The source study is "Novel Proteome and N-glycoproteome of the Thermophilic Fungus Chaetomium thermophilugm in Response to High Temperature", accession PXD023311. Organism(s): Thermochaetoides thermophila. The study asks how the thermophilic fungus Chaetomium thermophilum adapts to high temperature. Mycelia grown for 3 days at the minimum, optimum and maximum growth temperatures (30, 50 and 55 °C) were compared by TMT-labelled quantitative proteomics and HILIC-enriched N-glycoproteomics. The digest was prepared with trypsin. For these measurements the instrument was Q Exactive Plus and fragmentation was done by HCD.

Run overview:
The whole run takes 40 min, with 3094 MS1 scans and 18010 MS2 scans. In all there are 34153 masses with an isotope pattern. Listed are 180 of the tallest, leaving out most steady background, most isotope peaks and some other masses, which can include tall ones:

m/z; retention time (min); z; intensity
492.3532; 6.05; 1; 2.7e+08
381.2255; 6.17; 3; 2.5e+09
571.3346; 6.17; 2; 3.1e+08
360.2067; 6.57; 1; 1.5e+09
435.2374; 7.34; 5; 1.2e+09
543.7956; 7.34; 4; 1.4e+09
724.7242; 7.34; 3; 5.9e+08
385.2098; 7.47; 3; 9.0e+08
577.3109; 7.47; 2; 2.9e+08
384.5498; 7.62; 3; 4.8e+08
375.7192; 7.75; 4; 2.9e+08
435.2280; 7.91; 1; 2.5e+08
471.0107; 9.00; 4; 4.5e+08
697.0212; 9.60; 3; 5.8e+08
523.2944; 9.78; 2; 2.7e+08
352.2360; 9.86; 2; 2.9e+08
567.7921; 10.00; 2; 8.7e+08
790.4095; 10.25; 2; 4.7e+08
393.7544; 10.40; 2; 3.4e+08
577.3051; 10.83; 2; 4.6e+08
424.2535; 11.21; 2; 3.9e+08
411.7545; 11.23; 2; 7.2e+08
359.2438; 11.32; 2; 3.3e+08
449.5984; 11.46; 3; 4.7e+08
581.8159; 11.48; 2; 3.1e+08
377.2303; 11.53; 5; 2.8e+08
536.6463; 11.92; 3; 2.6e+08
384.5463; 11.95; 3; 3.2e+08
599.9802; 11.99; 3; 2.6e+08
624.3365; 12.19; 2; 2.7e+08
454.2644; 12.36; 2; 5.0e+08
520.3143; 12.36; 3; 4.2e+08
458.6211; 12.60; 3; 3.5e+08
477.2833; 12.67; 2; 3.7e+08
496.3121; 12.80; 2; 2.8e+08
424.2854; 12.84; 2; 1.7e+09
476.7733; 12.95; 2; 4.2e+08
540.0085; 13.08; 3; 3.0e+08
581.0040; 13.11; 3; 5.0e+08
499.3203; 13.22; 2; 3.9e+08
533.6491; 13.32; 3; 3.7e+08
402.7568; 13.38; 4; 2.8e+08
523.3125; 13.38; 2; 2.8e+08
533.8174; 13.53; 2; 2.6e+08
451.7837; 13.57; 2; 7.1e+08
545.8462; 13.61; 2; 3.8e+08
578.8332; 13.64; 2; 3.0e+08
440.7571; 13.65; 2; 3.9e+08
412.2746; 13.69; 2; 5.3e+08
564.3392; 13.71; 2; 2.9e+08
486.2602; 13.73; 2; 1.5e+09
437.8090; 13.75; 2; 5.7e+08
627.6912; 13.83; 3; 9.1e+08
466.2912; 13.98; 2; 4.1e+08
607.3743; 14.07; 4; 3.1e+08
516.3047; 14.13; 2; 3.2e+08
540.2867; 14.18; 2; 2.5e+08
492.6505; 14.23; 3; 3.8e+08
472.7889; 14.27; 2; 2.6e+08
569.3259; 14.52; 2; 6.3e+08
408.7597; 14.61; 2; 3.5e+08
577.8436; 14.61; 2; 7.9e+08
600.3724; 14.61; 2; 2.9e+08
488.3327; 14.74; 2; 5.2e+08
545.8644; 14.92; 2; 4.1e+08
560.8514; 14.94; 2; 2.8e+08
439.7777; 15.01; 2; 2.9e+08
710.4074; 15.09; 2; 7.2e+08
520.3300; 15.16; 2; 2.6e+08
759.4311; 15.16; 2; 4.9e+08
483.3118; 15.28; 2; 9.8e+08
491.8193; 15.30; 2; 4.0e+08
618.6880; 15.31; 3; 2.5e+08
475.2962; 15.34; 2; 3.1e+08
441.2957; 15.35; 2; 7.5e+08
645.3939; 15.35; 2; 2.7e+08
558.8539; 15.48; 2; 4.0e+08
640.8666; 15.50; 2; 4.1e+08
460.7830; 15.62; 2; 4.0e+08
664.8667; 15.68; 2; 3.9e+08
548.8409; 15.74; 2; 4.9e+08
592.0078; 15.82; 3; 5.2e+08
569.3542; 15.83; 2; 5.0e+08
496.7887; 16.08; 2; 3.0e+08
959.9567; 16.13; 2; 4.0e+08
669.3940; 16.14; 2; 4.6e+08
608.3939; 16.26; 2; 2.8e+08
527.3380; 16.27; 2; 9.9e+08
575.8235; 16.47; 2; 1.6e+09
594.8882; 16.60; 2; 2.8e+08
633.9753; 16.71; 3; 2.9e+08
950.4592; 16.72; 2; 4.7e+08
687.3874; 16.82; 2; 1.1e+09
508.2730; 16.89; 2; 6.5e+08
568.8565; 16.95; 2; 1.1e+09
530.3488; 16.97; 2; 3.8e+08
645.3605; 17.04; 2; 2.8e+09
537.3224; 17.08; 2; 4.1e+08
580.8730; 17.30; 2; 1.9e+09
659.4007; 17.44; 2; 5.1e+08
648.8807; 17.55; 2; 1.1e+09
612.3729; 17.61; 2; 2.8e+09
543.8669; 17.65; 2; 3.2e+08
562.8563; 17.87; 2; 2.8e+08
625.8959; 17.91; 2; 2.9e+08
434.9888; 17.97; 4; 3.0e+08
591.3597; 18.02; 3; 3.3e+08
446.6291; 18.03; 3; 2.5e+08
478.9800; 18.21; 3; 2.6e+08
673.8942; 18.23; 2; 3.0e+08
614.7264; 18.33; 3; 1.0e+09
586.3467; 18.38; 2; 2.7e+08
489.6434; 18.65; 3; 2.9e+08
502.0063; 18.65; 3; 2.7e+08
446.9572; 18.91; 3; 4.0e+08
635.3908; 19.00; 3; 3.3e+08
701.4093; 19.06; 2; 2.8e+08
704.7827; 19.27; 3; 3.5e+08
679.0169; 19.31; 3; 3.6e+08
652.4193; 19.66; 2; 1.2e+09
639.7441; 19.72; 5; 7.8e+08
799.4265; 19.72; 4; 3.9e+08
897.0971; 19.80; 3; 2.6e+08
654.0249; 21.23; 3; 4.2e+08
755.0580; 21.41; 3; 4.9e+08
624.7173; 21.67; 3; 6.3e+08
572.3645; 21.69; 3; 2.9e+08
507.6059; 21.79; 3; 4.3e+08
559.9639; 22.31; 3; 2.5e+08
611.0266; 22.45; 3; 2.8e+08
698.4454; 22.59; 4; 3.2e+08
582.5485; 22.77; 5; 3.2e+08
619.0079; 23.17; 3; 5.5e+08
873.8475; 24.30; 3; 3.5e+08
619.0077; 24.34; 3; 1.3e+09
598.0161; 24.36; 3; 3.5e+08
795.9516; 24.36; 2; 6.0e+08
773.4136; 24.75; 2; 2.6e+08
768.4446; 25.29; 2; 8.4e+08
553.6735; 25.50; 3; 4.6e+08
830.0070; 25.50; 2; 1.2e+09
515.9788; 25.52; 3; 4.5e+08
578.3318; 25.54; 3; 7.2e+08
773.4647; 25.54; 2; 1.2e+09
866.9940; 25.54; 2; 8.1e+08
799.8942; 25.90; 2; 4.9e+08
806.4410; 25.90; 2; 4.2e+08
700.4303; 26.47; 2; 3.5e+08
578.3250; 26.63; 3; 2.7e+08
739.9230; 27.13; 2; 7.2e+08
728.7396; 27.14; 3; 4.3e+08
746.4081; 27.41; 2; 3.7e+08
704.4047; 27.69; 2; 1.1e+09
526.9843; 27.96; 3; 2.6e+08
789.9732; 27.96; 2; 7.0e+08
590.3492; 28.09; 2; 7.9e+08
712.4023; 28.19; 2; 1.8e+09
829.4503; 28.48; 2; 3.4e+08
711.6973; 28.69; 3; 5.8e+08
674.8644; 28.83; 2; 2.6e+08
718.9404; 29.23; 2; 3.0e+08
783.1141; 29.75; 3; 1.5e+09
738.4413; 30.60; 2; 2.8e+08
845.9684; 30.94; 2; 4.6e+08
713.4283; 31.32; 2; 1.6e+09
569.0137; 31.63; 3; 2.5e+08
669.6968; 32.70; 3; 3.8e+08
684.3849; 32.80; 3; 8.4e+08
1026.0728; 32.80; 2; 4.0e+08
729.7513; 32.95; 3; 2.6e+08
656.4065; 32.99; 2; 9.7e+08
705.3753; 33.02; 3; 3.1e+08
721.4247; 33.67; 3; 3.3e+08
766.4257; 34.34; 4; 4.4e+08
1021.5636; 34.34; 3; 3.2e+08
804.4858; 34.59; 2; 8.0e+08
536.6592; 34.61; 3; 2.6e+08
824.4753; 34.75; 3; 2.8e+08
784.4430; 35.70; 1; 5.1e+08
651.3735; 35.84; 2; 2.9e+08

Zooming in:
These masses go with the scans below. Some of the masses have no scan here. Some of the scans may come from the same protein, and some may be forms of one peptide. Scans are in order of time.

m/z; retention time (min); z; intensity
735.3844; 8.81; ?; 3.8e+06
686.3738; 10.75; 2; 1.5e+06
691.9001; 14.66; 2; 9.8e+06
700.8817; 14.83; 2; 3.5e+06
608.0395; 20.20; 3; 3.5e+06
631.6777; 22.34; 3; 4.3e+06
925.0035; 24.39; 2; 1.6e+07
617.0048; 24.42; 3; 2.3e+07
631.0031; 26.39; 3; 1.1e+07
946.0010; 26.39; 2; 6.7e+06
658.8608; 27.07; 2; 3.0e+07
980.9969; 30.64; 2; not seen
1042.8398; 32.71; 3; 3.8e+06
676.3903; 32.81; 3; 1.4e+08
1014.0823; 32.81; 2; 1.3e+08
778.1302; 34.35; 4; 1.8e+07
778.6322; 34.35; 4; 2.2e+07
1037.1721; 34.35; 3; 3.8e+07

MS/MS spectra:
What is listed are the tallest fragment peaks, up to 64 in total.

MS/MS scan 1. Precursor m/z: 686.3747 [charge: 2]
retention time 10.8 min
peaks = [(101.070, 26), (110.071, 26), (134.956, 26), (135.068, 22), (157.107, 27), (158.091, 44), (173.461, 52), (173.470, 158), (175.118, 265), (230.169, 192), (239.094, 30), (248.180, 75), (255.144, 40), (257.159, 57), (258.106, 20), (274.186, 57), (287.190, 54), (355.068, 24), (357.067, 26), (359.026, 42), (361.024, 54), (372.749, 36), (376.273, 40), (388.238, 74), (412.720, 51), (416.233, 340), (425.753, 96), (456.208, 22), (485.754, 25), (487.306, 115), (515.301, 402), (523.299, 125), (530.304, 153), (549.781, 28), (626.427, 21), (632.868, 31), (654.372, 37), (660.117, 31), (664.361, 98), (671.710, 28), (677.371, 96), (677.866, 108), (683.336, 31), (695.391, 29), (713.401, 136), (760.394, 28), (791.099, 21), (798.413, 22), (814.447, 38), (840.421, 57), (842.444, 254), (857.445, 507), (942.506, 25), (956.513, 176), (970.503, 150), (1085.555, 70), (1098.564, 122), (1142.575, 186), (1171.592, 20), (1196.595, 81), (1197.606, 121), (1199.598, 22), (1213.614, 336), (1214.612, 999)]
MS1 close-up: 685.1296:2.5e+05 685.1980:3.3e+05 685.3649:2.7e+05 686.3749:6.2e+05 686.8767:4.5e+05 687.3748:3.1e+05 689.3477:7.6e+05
Peak assignments:
imm Q 101.070
y1-H2O 157.107
y1-NH3 158.091
y1 175.118
tag ion 230.169
y2-NH3 257.159
int EQ 258.106
y2 274.186
b1 287.190
a2 388.238
b2 416.233
int PTEQ 456.208
a3 487.306
b3 515.301
y4 530.304
precursor-H2O++ 677.371
precursor-NH3++ 677.866
int PTEQQV 683.336
b5-H2O 695.391
b5 713.401
y6 760.394
a6 814.447
y7-NH3 840.421
b6 842.444
y7 857.445
a7 942.506
y8 956.513
b7 970.503
y9 1085.555
b8 1098.564
Proposed peptides:
#1 (tmt)-GEVPTEQQVR, probability 99%
Protein: Citrate synthase (CTHT_0008530, G0S029, Chaetomium thermophilum)

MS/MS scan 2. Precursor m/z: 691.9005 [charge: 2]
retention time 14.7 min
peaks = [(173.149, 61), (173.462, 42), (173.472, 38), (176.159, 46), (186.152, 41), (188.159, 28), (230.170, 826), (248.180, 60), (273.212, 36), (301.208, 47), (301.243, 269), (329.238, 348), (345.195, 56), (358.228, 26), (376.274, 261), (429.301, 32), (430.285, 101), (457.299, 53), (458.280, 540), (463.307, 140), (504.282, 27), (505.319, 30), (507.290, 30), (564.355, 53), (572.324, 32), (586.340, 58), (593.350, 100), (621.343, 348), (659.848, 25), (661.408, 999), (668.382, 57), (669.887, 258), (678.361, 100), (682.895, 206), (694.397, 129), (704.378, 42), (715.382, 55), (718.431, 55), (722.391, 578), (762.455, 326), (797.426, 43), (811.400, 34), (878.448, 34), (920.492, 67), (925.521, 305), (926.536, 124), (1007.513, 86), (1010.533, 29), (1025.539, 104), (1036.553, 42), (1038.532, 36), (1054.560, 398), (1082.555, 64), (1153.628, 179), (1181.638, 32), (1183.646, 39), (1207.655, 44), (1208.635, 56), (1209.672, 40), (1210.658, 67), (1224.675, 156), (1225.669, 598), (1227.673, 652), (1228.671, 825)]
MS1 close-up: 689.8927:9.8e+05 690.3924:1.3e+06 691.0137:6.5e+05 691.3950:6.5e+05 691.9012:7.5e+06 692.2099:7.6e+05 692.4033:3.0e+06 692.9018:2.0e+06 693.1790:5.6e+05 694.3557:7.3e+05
Peak assignments:
tag ion 230.170
a1 301.243
b1 329.238
y1 376.274
a2 430.285
b2 458.280
y2 463.307
y3 564.355
a3 593.350
b3 621.343
y4 661.408
precursor-H2O++ 682.895
a4 694.397
b4-H2O 704.378
b4 722.391
y5 762.455
b6 920.492
y6 925.521
y7-H2O 1036.553
y7 1054.560
Proposed peptides:
#1 (tmt)-VEYTPTSK(tmt), probability 99%
Protein: Fumarylacetoacetase-like C-terminal domain-containing protein (CTHT_0057330, G0SCI3, Chaetomium thermophilum)

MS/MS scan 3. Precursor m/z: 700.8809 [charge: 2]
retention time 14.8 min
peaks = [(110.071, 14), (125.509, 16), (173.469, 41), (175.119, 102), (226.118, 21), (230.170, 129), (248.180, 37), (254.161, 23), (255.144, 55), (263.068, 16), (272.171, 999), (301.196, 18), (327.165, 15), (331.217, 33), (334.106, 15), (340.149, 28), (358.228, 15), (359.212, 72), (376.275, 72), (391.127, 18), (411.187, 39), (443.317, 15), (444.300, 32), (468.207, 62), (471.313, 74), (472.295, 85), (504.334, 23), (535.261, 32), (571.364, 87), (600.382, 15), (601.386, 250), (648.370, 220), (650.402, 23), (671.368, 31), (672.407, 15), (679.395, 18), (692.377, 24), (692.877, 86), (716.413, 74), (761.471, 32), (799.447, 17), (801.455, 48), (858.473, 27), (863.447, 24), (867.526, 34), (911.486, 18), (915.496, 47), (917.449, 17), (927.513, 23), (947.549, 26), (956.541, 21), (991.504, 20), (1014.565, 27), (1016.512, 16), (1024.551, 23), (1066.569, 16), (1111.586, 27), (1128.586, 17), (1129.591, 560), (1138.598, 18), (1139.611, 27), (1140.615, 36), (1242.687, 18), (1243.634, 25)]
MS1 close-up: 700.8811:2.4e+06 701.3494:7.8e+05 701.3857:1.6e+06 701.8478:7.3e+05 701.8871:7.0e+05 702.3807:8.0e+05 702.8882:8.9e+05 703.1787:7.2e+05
Peak assignments:
y1 175.119
tag ion 230.170
y2-H2O 254.161
y2-NH3 255.144
y2 272.171
a1 331.217
b1 359.212
a2 444.300
b2 472.295
b3 571.364
b5 801.455
b6 858.473
b7 915.496
b8 1014.565
b9-H2O 1111.586
b9 1129.591
Proposed peptides:
#1 (tmt)-EIVETGGVDPR, probability 99%
Protein: Maintenance of telomere capping protein 1 (CTHT_0074470, G0SI47, Chaetomium thermophilum)

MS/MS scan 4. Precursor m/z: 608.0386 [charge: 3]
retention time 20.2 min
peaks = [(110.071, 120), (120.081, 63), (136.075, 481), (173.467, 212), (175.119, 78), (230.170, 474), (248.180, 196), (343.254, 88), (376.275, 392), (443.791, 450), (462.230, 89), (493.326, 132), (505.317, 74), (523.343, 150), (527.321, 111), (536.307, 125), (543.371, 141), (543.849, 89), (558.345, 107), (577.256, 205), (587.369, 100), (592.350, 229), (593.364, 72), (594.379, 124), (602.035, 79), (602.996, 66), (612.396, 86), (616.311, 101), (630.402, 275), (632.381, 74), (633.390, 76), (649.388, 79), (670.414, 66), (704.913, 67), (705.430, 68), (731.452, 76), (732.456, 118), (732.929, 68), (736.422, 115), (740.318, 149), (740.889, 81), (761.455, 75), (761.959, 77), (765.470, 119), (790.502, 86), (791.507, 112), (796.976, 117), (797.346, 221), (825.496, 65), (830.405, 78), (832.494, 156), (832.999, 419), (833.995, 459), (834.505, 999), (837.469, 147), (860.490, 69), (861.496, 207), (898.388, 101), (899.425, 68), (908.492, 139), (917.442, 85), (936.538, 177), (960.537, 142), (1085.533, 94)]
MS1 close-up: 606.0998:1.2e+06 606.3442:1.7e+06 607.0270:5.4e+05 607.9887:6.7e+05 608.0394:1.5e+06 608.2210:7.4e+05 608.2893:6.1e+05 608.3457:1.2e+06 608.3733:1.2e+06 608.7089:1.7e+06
Peak assignments:
tag ion 230.170
y1 376.275
b4++ 443.791
b5++ 493.326
y2 536.307
b6++ 543.849
b7++ 587.369
precursor-H2O+++ 602.035
y3 649.388
y8++ 704.913
y4 736.422
y9++ 761.455
y9++ isotope 761.959
y5 837.469
y6 936.538
Proposed peptides:
#1 (tmt)-ALK(tmt)DVTSLC(cam)K(tmt), probability 99%
Protein: Large ribosomal subunit protein bL32m (CTHT_0001710, G0RZ50, Chaetomium thermophilum)

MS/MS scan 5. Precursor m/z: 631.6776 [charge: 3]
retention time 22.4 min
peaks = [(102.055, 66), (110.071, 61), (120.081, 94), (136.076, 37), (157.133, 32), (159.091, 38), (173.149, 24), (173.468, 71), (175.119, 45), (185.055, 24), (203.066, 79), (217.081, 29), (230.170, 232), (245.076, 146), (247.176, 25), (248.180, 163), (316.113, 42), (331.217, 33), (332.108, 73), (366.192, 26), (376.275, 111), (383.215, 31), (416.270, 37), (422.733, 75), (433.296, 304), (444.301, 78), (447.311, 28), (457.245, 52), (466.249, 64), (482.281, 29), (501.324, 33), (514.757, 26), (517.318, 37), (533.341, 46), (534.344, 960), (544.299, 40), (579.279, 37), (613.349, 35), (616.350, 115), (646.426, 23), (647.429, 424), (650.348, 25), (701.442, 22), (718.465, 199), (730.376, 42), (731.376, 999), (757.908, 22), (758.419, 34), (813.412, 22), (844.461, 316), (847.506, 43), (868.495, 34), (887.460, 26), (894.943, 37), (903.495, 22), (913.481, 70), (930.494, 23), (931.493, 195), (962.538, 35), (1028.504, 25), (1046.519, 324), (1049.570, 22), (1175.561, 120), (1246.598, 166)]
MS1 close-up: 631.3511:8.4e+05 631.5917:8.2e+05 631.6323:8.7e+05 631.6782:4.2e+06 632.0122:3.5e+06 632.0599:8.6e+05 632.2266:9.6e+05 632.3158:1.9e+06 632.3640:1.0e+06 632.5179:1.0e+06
Peak assignments: none
Proposed peptides: no reliable match

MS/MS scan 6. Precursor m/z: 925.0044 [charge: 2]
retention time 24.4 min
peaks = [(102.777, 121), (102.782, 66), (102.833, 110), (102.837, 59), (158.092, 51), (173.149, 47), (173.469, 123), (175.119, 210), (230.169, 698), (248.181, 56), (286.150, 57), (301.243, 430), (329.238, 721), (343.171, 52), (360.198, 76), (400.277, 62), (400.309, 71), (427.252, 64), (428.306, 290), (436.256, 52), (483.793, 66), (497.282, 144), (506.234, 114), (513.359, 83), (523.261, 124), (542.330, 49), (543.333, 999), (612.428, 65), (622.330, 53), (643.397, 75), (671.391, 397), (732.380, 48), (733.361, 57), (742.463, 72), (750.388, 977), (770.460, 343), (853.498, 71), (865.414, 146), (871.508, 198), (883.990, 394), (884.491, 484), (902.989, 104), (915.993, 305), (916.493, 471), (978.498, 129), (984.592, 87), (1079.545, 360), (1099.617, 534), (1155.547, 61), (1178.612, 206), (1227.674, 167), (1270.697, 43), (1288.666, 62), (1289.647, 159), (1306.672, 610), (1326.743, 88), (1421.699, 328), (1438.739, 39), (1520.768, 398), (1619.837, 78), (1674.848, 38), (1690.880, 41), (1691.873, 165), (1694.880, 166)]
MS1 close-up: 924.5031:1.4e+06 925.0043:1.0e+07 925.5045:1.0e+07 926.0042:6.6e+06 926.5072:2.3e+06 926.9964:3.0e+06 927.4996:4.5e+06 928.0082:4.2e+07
Peak assignments:
y1-NH3 158.092
y1 175.119
tag ion 230.169
y3-NH3 286.150
a1 301.243
b1 329.238
y4-NH3 343.171
y4 360.198
a2 400.309
b2 428.306
y5-NH3 506.234
y5 523.261
b3 543.333
y6 622.330
a4 643.397
b4 671.391
y7-NH3 733.361
a5 742.463
y7 750.388
b5 770.460
b6-H2O 853.498
y8 865.414
b6 871.508
precursor-H2O++ 915.993
precursor-NH3++ 916.493
y9 978.498
b7 984.592
y10 1079.545
b8 1099.617
y11 1178.612
b9 1227.674
y12-H2O 1288.666
y12-NH3 1289.647
y12 1306.672
b10 1326.743
y13 1421.699
y14 1520.768
Proposed peptides:
#1 (tmt)-VVDQVTLDQVYGGAR, probability 99%
Protein: Citrate synthase (CTHT_0008530, G0S029, Chaetomium thermophilum)

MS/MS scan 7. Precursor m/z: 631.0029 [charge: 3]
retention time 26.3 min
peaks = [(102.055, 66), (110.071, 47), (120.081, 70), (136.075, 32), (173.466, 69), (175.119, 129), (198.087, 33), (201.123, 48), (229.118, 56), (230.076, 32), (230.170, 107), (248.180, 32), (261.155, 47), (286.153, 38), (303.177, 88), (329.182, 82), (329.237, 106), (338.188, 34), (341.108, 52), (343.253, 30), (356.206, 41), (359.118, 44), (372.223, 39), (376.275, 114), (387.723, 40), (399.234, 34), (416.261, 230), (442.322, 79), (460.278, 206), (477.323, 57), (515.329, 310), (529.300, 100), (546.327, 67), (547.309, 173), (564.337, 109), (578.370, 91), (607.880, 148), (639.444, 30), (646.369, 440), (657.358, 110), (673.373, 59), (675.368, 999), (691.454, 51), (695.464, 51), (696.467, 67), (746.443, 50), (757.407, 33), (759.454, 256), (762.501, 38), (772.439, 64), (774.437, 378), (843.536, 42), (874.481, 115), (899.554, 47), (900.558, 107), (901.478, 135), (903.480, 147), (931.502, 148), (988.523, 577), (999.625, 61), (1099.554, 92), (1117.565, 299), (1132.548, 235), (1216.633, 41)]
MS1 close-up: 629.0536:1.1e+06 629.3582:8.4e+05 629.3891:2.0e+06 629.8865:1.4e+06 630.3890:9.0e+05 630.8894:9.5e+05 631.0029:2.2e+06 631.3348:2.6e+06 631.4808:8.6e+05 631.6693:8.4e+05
Peak assignments:
imm E 102.055
y1 175.119
int VE-CO 201.123
int VE 229.118
int GGD 230.076
tag ion 230.170
y2-NH3 286.153
y2 303.177
b1 329.237
int EGGD 359.118
y3-NH3 399.234
y3 416.261
b2 460.278
y4 515.329
b3-H2O 529.300
b3 547.309
y5 646.369
b4-H2O 657.358
b4 675.368
a5 746.443
b5-NH3 757.407
y6 759.454
b5 774.437
y7 874.481
b6 903.480
y8 931.502
y9 988.523
y10-H2O 1099.554
y10 1117.565
b9 1132.548
y11 1216.633
Proposed peptides:
#1 (tmt)-VMSQVEGGDLMVIQR, probability 99%
Protein: Maintenance of telomere capping protein 1 (CTHT_0074470, G0SI47, Chaetomium thermophilum)

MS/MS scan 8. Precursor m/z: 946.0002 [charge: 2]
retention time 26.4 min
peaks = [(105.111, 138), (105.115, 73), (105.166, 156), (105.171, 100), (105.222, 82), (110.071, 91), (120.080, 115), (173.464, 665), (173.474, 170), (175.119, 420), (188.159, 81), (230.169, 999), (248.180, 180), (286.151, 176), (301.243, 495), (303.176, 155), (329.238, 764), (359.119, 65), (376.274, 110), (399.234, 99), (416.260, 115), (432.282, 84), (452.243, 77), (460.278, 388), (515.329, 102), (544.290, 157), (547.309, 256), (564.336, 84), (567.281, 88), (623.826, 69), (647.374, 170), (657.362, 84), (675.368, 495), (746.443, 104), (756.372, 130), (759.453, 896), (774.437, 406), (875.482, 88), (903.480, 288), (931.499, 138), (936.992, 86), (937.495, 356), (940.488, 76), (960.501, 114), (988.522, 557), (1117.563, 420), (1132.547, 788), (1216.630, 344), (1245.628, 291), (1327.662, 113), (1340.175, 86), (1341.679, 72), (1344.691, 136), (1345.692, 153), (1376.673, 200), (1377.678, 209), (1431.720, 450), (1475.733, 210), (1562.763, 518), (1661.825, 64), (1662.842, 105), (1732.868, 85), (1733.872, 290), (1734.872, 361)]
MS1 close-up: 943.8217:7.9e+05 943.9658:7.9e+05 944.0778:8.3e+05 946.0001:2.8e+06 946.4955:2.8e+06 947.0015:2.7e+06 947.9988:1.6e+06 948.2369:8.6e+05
Same neutral mass as scan 7, at another charge and at about the same time. The peaks in common include scan 7's y2, y3, y4, y6, y8, y9, y10 and y11.
Peak assignments:
y1 175.119
tag ion 230.169
y2-NH3 286.151
a1 301.243
y2 303.176
b1 329.238
int EGGD 359.119
y3-NH3 399.234
y3 416.260
a2 432.282
b2 460.278
y4 515.329
b3 547.309
a4 647.374
b4-H2O 657.362
b4 675.368
a5 746.443
y6 759.453
b5 774.437
a6 875.482
b6 903.480
y8 931.499
precursor-H2O++ 936.992
precursor-NH3++ 937.495
b7 960.501
y9 988.522
y10 1117.563
b9 1132.547
y11 1216.630
b10 1245.628
y12-NH3 1327.662
y12 1344.691
y12 isotope 1345.692
b11 1376.673
b11 isotope 1377.678
y13 1431.720
b12 1475.733
y14 1562.763
Proposed peptides:
#1 (tmt)-VMSQVEGGDLMVIQR, probability 99%
Protein: Maintenance of telomere capping protein 1 (CTHT_0074470, G0SI47, Chaetomium thermophilum)

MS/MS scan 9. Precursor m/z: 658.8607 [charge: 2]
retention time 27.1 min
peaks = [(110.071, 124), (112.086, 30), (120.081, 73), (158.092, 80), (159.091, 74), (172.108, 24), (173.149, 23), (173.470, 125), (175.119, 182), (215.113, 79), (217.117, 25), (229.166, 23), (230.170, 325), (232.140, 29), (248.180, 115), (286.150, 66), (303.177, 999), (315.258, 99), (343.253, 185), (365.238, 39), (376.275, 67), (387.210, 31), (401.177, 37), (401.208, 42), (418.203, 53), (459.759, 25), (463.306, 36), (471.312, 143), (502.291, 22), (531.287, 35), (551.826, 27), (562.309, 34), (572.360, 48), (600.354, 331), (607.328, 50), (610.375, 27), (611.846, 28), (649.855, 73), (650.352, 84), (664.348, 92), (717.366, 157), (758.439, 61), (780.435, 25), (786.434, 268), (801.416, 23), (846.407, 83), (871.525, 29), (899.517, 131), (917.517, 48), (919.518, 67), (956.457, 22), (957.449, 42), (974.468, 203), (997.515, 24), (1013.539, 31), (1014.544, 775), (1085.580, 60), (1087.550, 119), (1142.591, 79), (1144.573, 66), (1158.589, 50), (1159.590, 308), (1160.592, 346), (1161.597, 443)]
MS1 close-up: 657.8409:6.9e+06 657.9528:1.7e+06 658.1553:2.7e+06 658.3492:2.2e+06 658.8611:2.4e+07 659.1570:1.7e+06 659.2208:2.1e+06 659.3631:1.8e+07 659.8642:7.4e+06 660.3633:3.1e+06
Peak assignments:
imm R-NH3 112.086
y1-NH3 158.092
imm W 159.091
y1 175.119
y2-NH3 215.113
tag ion 230.170
y2 232.140
y3-NH3 286.150
y3 303.177
a1 315.258
b1 343.253
y4-NH3 401.177
y4 418.203
b2 471.312
y5 531.287
a3 572.360
b3 600.354
precursor-H2O++ 649.855
precursor-NH3++ 650.352
y6 717.366
a4 758.439
b4 786.434
y7 846.407
a5 871.525
b5 899.517
y8-H2O 956.457
y8-NH3 957.449
y8 974.468
b6-NH3 997.515
b6 1014.544
b7 1085.580
b8 1142.591
Proposed peptides:
#1 (tmt)-LQEWIDAGR, probability 99%
Protein: Large ribosomal subunit protein uL15/eL18 domain-containing protein (CTHT_0072180, G0SFU6, Chaetomium thermophilum)

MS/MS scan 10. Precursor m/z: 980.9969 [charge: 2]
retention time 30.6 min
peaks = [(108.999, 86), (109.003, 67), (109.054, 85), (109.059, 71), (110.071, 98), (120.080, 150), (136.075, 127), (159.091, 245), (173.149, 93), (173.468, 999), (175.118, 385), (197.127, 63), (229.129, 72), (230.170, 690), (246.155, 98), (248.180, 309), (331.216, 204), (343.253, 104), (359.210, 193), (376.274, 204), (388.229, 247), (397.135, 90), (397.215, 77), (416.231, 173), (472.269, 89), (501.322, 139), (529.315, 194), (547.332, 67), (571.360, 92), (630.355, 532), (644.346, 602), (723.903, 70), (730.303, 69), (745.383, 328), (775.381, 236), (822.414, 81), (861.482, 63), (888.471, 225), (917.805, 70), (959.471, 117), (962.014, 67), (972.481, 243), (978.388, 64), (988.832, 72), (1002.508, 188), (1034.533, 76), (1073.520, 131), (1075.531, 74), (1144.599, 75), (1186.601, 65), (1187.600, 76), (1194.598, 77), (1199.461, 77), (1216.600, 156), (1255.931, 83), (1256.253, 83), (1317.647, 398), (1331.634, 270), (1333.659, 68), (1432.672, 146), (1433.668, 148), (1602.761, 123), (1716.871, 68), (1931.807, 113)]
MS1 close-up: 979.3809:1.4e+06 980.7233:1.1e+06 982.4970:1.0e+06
Peak assignments:
y1 175.118
y2-NH3 229.129
tag ion 230.170
y2 246.155
a1 331.216
b1 359.210
y4 388.229
b2 416.231
a3 501.322
b3 529.315
y6 630.355
b4 644.346
y7 745.383
b5 775.381
b6 888.471
y9 959.471
precursor-NH3++ 972.481
b7 1002.508
y10 1073.520
y11 1186.601
y11 isotope 1187.600
b9 1216.600
y12 1317.647
b10 1331.634
y13 1432.672
y13 isotope 1433.668
y15 1602.761
Proposed peptides:
#1 (tmt)-EGIDMLNVDDLEAAAR, probability 99%
Protein: Altered inheritance of mitochondria protein 6 (CTHT_0066120, G0SGF3, Chaetomium thermophilum)

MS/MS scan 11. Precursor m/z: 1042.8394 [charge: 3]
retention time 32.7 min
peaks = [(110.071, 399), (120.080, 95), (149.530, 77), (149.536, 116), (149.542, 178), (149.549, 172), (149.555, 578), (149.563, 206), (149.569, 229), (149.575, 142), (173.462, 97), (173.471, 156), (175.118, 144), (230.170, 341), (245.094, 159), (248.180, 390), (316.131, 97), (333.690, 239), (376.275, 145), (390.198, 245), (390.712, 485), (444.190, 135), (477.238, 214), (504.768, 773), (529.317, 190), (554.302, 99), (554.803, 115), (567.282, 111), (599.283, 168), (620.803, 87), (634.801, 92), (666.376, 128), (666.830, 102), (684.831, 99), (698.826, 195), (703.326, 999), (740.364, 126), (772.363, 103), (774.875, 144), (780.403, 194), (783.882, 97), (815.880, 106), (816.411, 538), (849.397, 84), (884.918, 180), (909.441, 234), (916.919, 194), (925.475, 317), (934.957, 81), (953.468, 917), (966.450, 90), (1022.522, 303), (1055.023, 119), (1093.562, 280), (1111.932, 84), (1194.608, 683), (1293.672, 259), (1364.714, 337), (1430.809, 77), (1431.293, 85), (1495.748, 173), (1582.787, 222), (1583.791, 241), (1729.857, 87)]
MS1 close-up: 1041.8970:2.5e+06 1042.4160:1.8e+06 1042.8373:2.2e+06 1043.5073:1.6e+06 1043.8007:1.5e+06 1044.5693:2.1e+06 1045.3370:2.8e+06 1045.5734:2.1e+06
Peak assignments:
imm H 110.071
imm F 120.080
y1 175.118
tag ion 230.170
int PM(ox) 245.094
int PM(ox)A 316.131
b1 390.198
int PM(ox)AQ 444.190
b6++ 477.238
b8++ 599.283
b9++ 634.801
b10++ 698.826
b4 703.326
b11++ 772.363
y7 780.403
b12++ 815.880
b5 816.411
y8 909.441
b14++ 916.919
a6 925.475
b6 953.468
b15++ 966.450
y9 1022.522
y10 1093.562
y11 1194.608
y12 1293.672
y13 1364.714
y14 1495.748
y15 1582.787
y15 isotope 1583.791
y16 1729.857
Proposed peptides:
#1 (tmt)-C(cam)PTDLHPM(ox)AQFSMAVTALEQTSAFAR isolated at M+1, probability 99%
Protein: Citrate synthase (CTHT_0008530, G0S029, Chaetomium thermophilum)

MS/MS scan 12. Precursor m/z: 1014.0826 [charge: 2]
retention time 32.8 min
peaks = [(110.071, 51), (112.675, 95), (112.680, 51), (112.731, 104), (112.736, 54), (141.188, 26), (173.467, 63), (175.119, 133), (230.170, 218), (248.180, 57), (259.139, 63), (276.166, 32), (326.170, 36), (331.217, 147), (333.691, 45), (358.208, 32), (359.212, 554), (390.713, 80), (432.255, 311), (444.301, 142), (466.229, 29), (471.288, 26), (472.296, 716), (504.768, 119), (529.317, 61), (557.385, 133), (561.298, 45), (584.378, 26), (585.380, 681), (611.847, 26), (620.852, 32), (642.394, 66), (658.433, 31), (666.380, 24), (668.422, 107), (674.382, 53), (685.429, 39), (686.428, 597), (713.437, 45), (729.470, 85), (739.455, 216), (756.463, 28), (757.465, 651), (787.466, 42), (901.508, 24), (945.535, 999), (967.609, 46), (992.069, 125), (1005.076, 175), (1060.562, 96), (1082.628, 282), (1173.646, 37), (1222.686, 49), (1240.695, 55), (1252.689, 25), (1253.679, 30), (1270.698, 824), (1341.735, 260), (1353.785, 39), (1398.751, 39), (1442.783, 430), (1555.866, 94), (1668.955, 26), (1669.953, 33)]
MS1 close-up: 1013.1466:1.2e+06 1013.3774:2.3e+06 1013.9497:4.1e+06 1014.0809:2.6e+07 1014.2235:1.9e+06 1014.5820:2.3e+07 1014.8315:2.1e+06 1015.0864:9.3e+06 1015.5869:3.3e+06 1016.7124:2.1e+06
Peak assignments:
y1 175.119
tag ion 230.170
y2-NH3 259.139
y2 276.166
int PLD 326.170
a1 331.217
y3-NH3 358.208
b1 359.212
y4 432.255
a2 444.301
b2 472.296
a3 557.385
y5 561.298
b3 585.380
a4 658.433
b4-H2O 668.422
y6 674.382
b4 686.428
a5 729.470
b5-H2O 739.455
b5 757.465
y7 787.466
y9 945.535
b7 967.609
precursor-H2O++ 1005.076
y10 1060.562
b8 1082.628
y11 1173.646
b10-H2O 1222.686
b10 1240.695
y12-H2O 1252.689
y12-NH3 1253.679
y12 1270.698
y13 1341.735
b11 1353.785
y14 1442.783
y15 1555.866
y16 1668.955
y16 isotope 1669.953
Proposed peptides:
#1 (tmt)-ELITAPLDGTILEGVTR, probability 99%
Protein: Branched-chain-amino-acid aminotransferase (CTHT_0042870, G0SAN1, Chaetomium thermophilum)

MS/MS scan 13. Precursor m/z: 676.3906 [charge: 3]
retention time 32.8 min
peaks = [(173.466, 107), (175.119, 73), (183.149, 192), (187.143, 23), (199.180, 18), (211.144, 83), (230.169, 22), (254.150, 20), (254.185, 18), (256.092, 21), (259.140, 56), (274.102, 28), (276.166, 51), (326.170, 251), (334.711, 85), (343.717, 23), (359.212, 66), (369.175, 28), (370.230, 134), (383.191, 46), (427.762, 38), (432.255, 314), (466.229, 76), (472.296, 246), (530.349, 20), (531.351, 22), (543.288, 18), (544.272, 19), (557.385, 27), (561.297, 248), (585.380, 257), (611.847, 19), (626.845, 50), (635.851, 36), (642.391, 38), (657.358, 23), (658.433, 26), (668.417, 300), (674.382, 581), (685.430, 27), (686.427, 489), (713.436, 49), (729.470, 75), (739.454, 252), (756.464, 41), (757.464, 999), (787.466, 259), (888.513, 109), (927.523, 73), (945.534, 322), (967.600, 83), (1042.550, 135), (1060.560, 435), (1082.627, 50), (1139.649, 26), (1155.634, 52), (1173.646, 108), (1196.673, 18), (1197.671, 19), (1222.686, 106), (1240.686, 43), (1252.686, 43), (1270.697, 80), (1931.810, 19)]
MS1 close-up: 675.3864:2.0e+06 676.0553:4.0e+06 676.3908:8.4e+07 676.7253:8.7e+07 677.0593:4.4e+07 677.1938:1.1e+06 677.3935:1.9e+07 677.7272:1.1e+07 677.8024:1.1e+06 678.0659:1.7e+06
The same neutral mass as scan 12, at another charge and at about the same time. The peaks in common include that scan's y4, y5, y6, y7, y9, y10, y11 and y12.
Peak assignments:
y1 175.119
int PL-CO 183.149
int PL 211.144
tag ion 230.169
int DGT-H2O 256.092
y2-NH3 259.140
int DGT 274.102
y2 276.166
int PLD 326.170
b1 359.212
int PLDG 383.191
y4 432.255
b2 472.296
y5-H2O 543.288
y5-NH3 544.272
a3 557.385
y5 561.297
b3 585.380
y12-H2O++ 626.845
y12++ 635.851
y6-NH3 657.358
a4 658.433
b4-H2O 668.417
y6 674.382
b4 686.427
a5 729.470
b5-H2O 739.454
b5 757.464
y7 787.466
y8 888.513
y9-H2O 927.523
y9 945.534
b7 967.600
y10-H2O 1042.550
y10 1060.560
b8 1082.627
b9 1139.649
y11-H2O 1155.634
y11 1173.646
b10-H2O 1222.686
b10 1240.686
y12-H2O 1252.686
y12 1270.697
Proposed peptides:
#1 (tmt)-ELITAPLDGTILEGVTR, probability 99%
Protein: Branched-chain-amino-acid aminotransferase (CTHT_0042870, G0SAN1, Chaetomium thermophilum)

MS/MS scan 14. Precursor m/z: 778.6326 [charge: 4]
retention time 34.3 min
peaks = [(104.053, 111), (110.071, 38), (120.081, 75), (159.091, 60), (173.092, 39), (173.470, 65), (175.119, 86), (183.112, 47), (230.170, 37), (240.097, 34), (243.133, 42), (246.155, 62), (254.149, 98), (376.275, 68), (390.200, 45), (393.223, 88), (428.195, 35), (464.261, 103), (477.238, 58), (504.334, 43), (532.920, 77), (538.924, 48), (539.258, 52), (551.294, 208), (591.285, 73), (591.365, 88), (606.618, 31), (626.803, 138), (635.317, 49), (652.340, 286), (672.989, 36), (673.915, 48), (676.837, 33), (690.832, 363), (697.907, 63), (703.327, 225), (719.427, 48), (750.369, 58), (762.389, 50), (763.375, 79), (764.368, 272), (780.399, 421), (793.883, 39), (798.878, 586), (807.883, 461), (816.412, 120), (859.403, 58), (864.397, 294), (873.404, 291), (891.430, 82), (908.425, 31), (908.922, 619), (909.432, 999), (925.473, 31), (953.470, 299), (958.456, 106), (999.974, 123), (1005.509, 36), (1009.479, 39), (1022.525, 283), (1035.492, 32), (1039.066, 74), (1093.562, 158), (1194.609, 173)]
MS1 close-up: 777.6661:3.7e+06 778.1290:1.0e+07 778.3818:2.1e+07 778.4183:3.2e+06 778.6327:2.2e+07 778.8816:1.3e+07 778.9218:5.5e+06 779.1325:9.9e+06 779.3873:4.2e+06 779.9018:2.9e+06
Peak assignments:
imm M 104.053
imm H 110.071
imm F 120.081
int TA 173.092
y1 175.119
tag ion 230.170
int LE 243.133
y2 246.155
b1 390.200
y3 393.223
int PMAQ 428.195
y4 464.261
b6++ 477.238
y5 551.294
b8++ 591.285
b9++ 626.803
y6-NH3 635.317
y6 652.340
b10++ 690.832
b4 703.327
y7-H2O 762.389
y7-NH3 763.375
b11++ 764.368
y7 780.399
b12-H2O++ 798.878
b12++ 807.883
b5 816.412
b13-H2O++ 864.397
b13++ 873.404
y8-H2O 891.430
b14++ 908.922
b14++ isotope 909.432
a6 925.473
b6 953.470
b15++ 958.456
b16-H2O++ 999.974
y9 1022.525
b17-H2O++ 1035.492
y10 1093.562
y11 1194.609
Proposed peptides:
#1 (tmt)-C(cam)PTDLHPMAQFSMAVTALEQTSAFAR isolated at M+2, probability 99%
Protein: Citrate synthase (CTHT_0008530, G0S029, Chaetomium thermophilum)

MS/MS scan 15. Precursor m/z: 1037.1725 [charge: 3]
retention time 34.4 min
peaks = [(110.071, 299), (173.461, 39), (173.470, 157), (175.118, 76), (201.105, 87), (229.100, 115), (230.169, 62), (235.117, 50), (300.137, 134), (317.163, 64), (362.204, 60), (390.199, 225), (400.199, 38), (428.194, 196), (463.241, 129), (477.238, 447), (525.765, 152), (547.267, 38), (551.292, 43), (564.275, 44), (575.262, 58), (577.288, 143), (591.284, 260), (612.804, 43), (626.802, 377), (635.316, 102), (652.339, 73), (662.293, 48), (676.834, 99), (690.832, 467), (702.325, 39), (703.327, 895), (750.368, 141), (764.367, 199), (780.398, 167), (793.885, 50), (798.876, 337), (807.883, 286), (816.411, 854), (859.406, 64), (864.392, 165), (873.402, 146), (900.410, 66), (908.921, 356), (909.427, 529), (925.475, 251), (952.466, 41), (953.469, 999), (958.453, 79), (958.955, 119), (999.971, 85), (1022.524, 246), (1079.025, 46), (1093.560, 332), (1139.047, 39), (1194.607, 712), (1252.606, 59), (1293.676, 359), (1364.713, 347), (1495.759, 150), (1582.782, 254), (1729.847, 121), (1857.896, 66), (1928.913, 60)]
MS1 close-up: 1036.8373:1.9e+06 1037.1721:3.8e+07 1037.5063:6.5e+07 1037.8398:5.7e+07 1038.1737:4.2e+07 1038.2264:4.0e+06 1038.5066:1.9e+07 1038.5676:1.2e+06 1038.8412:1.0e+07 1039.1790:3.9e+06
Peak assignments:
imm H 110.071
y1 175.118
int PM-CO 201.105
int PM 229.100
tag ion 230.169
int HP 235.117
int PMA 300.137
a1 362.204
b1 390.199
int PMAQ 428.194
b6++ 477.238
b7++ 525.765
y5 551.292
int PTDLH 564.275
int PMAQF 575.262
b8++ 591.284
b9++ 626.802
y6-NH3 635.316
y6 652.339
int PMAQFS 662.293
b10++ 690.832
b4 703.327
b11++ 764.367
y7 780.398
b12-H2O++ 798.876
b12++ 807.883
b5 816.411
b13-H2O++ 864.392
b13++ 873.402
b14-NH3++ 900.410
b14++ 908.921
b14++ isotope 909.427
a6 925.475
b6 953.469
b15++ 958.453
b15++ isotope 958.955
b16-H2O++ 999.971
y9 1022.524
y20++ 1079.025
y10 1093.560
y21-NH3++ 1139.047
y11 1194.607
b9 1252.606
y12 1293.676
y13 1364.713
y14 1495.759
y15 1582.782
y16 1729.847
y17 1857.896
Proposed peptides:
#1 (tmt)-C(cam)PTDLHPMAQFSMAVTALEQTSAFAR, probability 99%
Protein: Citrate synthase (CTHT_0008530, G0S029, Chaetomium thermophilum)

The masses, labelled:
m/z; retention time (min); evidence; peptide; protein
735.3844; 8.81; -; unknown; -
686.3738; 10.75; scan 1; (tmt)-GEVPTEQQVR; Citrate synthase (G0S029)
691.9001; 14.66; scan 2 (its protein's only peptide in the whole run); (tmt)-VEYTPTSK(tmt); Fumarylacetoacetase-like C-terminal domain-containing protein (G0SCI3) (rests on one peptide)
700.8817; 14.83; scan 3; (tmt)-EIVETGGVDPR; Maintenance of telomere capping protein 1 (G0SI47)
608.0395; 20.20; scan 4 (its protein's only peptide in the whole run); (tmt)-ALK(tmt)DVTSLC(cam)K(tmt); Large ribosomal subunit protein bL32m (G0RZ50) (rests on one peptide)
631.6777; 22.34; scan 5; unknown; -
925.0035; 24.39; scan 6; (tmt)-VVDQVTLDQVYGGAR; Citrate synthase (G0S029)
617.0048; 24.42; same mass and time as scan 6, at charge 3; (tmt)-VVDQVTLDQVYGGAR; Citrate synthase (G0S029)
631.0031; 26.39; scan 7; (tmt)-VMSQVEGGDLMVIQR; Maintenance of telomere capping protein 1 (G0SI47)
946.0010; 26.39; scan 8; (tmt)-VMSQVEGGDLMVIQR; Maintenance of telomere capping protein 1 (G0SI47)
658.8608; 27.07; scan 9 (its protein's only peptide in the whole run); (tmt)-LQEWIDAGR; Large ribosomal subunit protein uL15/eL18 domain-containing protein (G0SFU6) (rests on one peptide)
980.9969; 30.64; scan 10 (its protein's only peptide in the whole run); (tmt)-EGIDMLNVDDLEAAAR; Altered inheritance of mitochondria protein 6 (G0SGF3) (rests on one peptide)
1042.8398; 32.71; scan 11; (tmt)-C(cam)PTDLHPM(ox)AQFSMAVTALEQTSAFAR isolated at M+1; Citrate synthase (G0S029)
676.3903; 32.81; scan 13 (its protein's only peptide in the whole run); (tmt)-ELITAPLDGTILEGVTR; Branched-chain-amino-acid aminotransferase (G0SAN1) (rests on one peptide)
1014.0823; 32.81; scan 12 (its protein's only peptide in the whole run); (tmt)-ELITAPLDGTILEGVTR; Branched-chain-amino-acid aminotransferase (G0SAN1) (rests on one peptide)
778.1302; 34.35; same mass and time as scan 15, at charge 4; (tmt)-C(cam)PTDLHPMAQFSMAVTALEQTSAFAR; Citrate synthase (G0S029)
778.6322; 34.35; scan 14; (tmt)-C(cam)PTDLHPMAQFSMAVTALEQTSAFAR isolated at M+2; Citrate synthase (G0S029)
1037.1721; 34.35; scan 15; (tmt)-C(cam)PTDLHPMAQFSMAVTALEQTSAFAR; Citrate synthase (G0S029)

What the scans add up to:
- Scans 1, 6, 11, 14 and 15: 3 peptides of Citrate synthase (CTHT_0008530, G0S029, Chaetomium thermophilum). These scans cover residues 68-82, 135-144 and 167-192 of its 473 residues.
- Scans 3, 7 and 8: 2 peptides of Maintenance of telomere capping protein 1 (CTHT_0074470, G0SI47, Chaetomium thermophilum). These scans cover residues 236-250 and 444-454 of its 512 residues.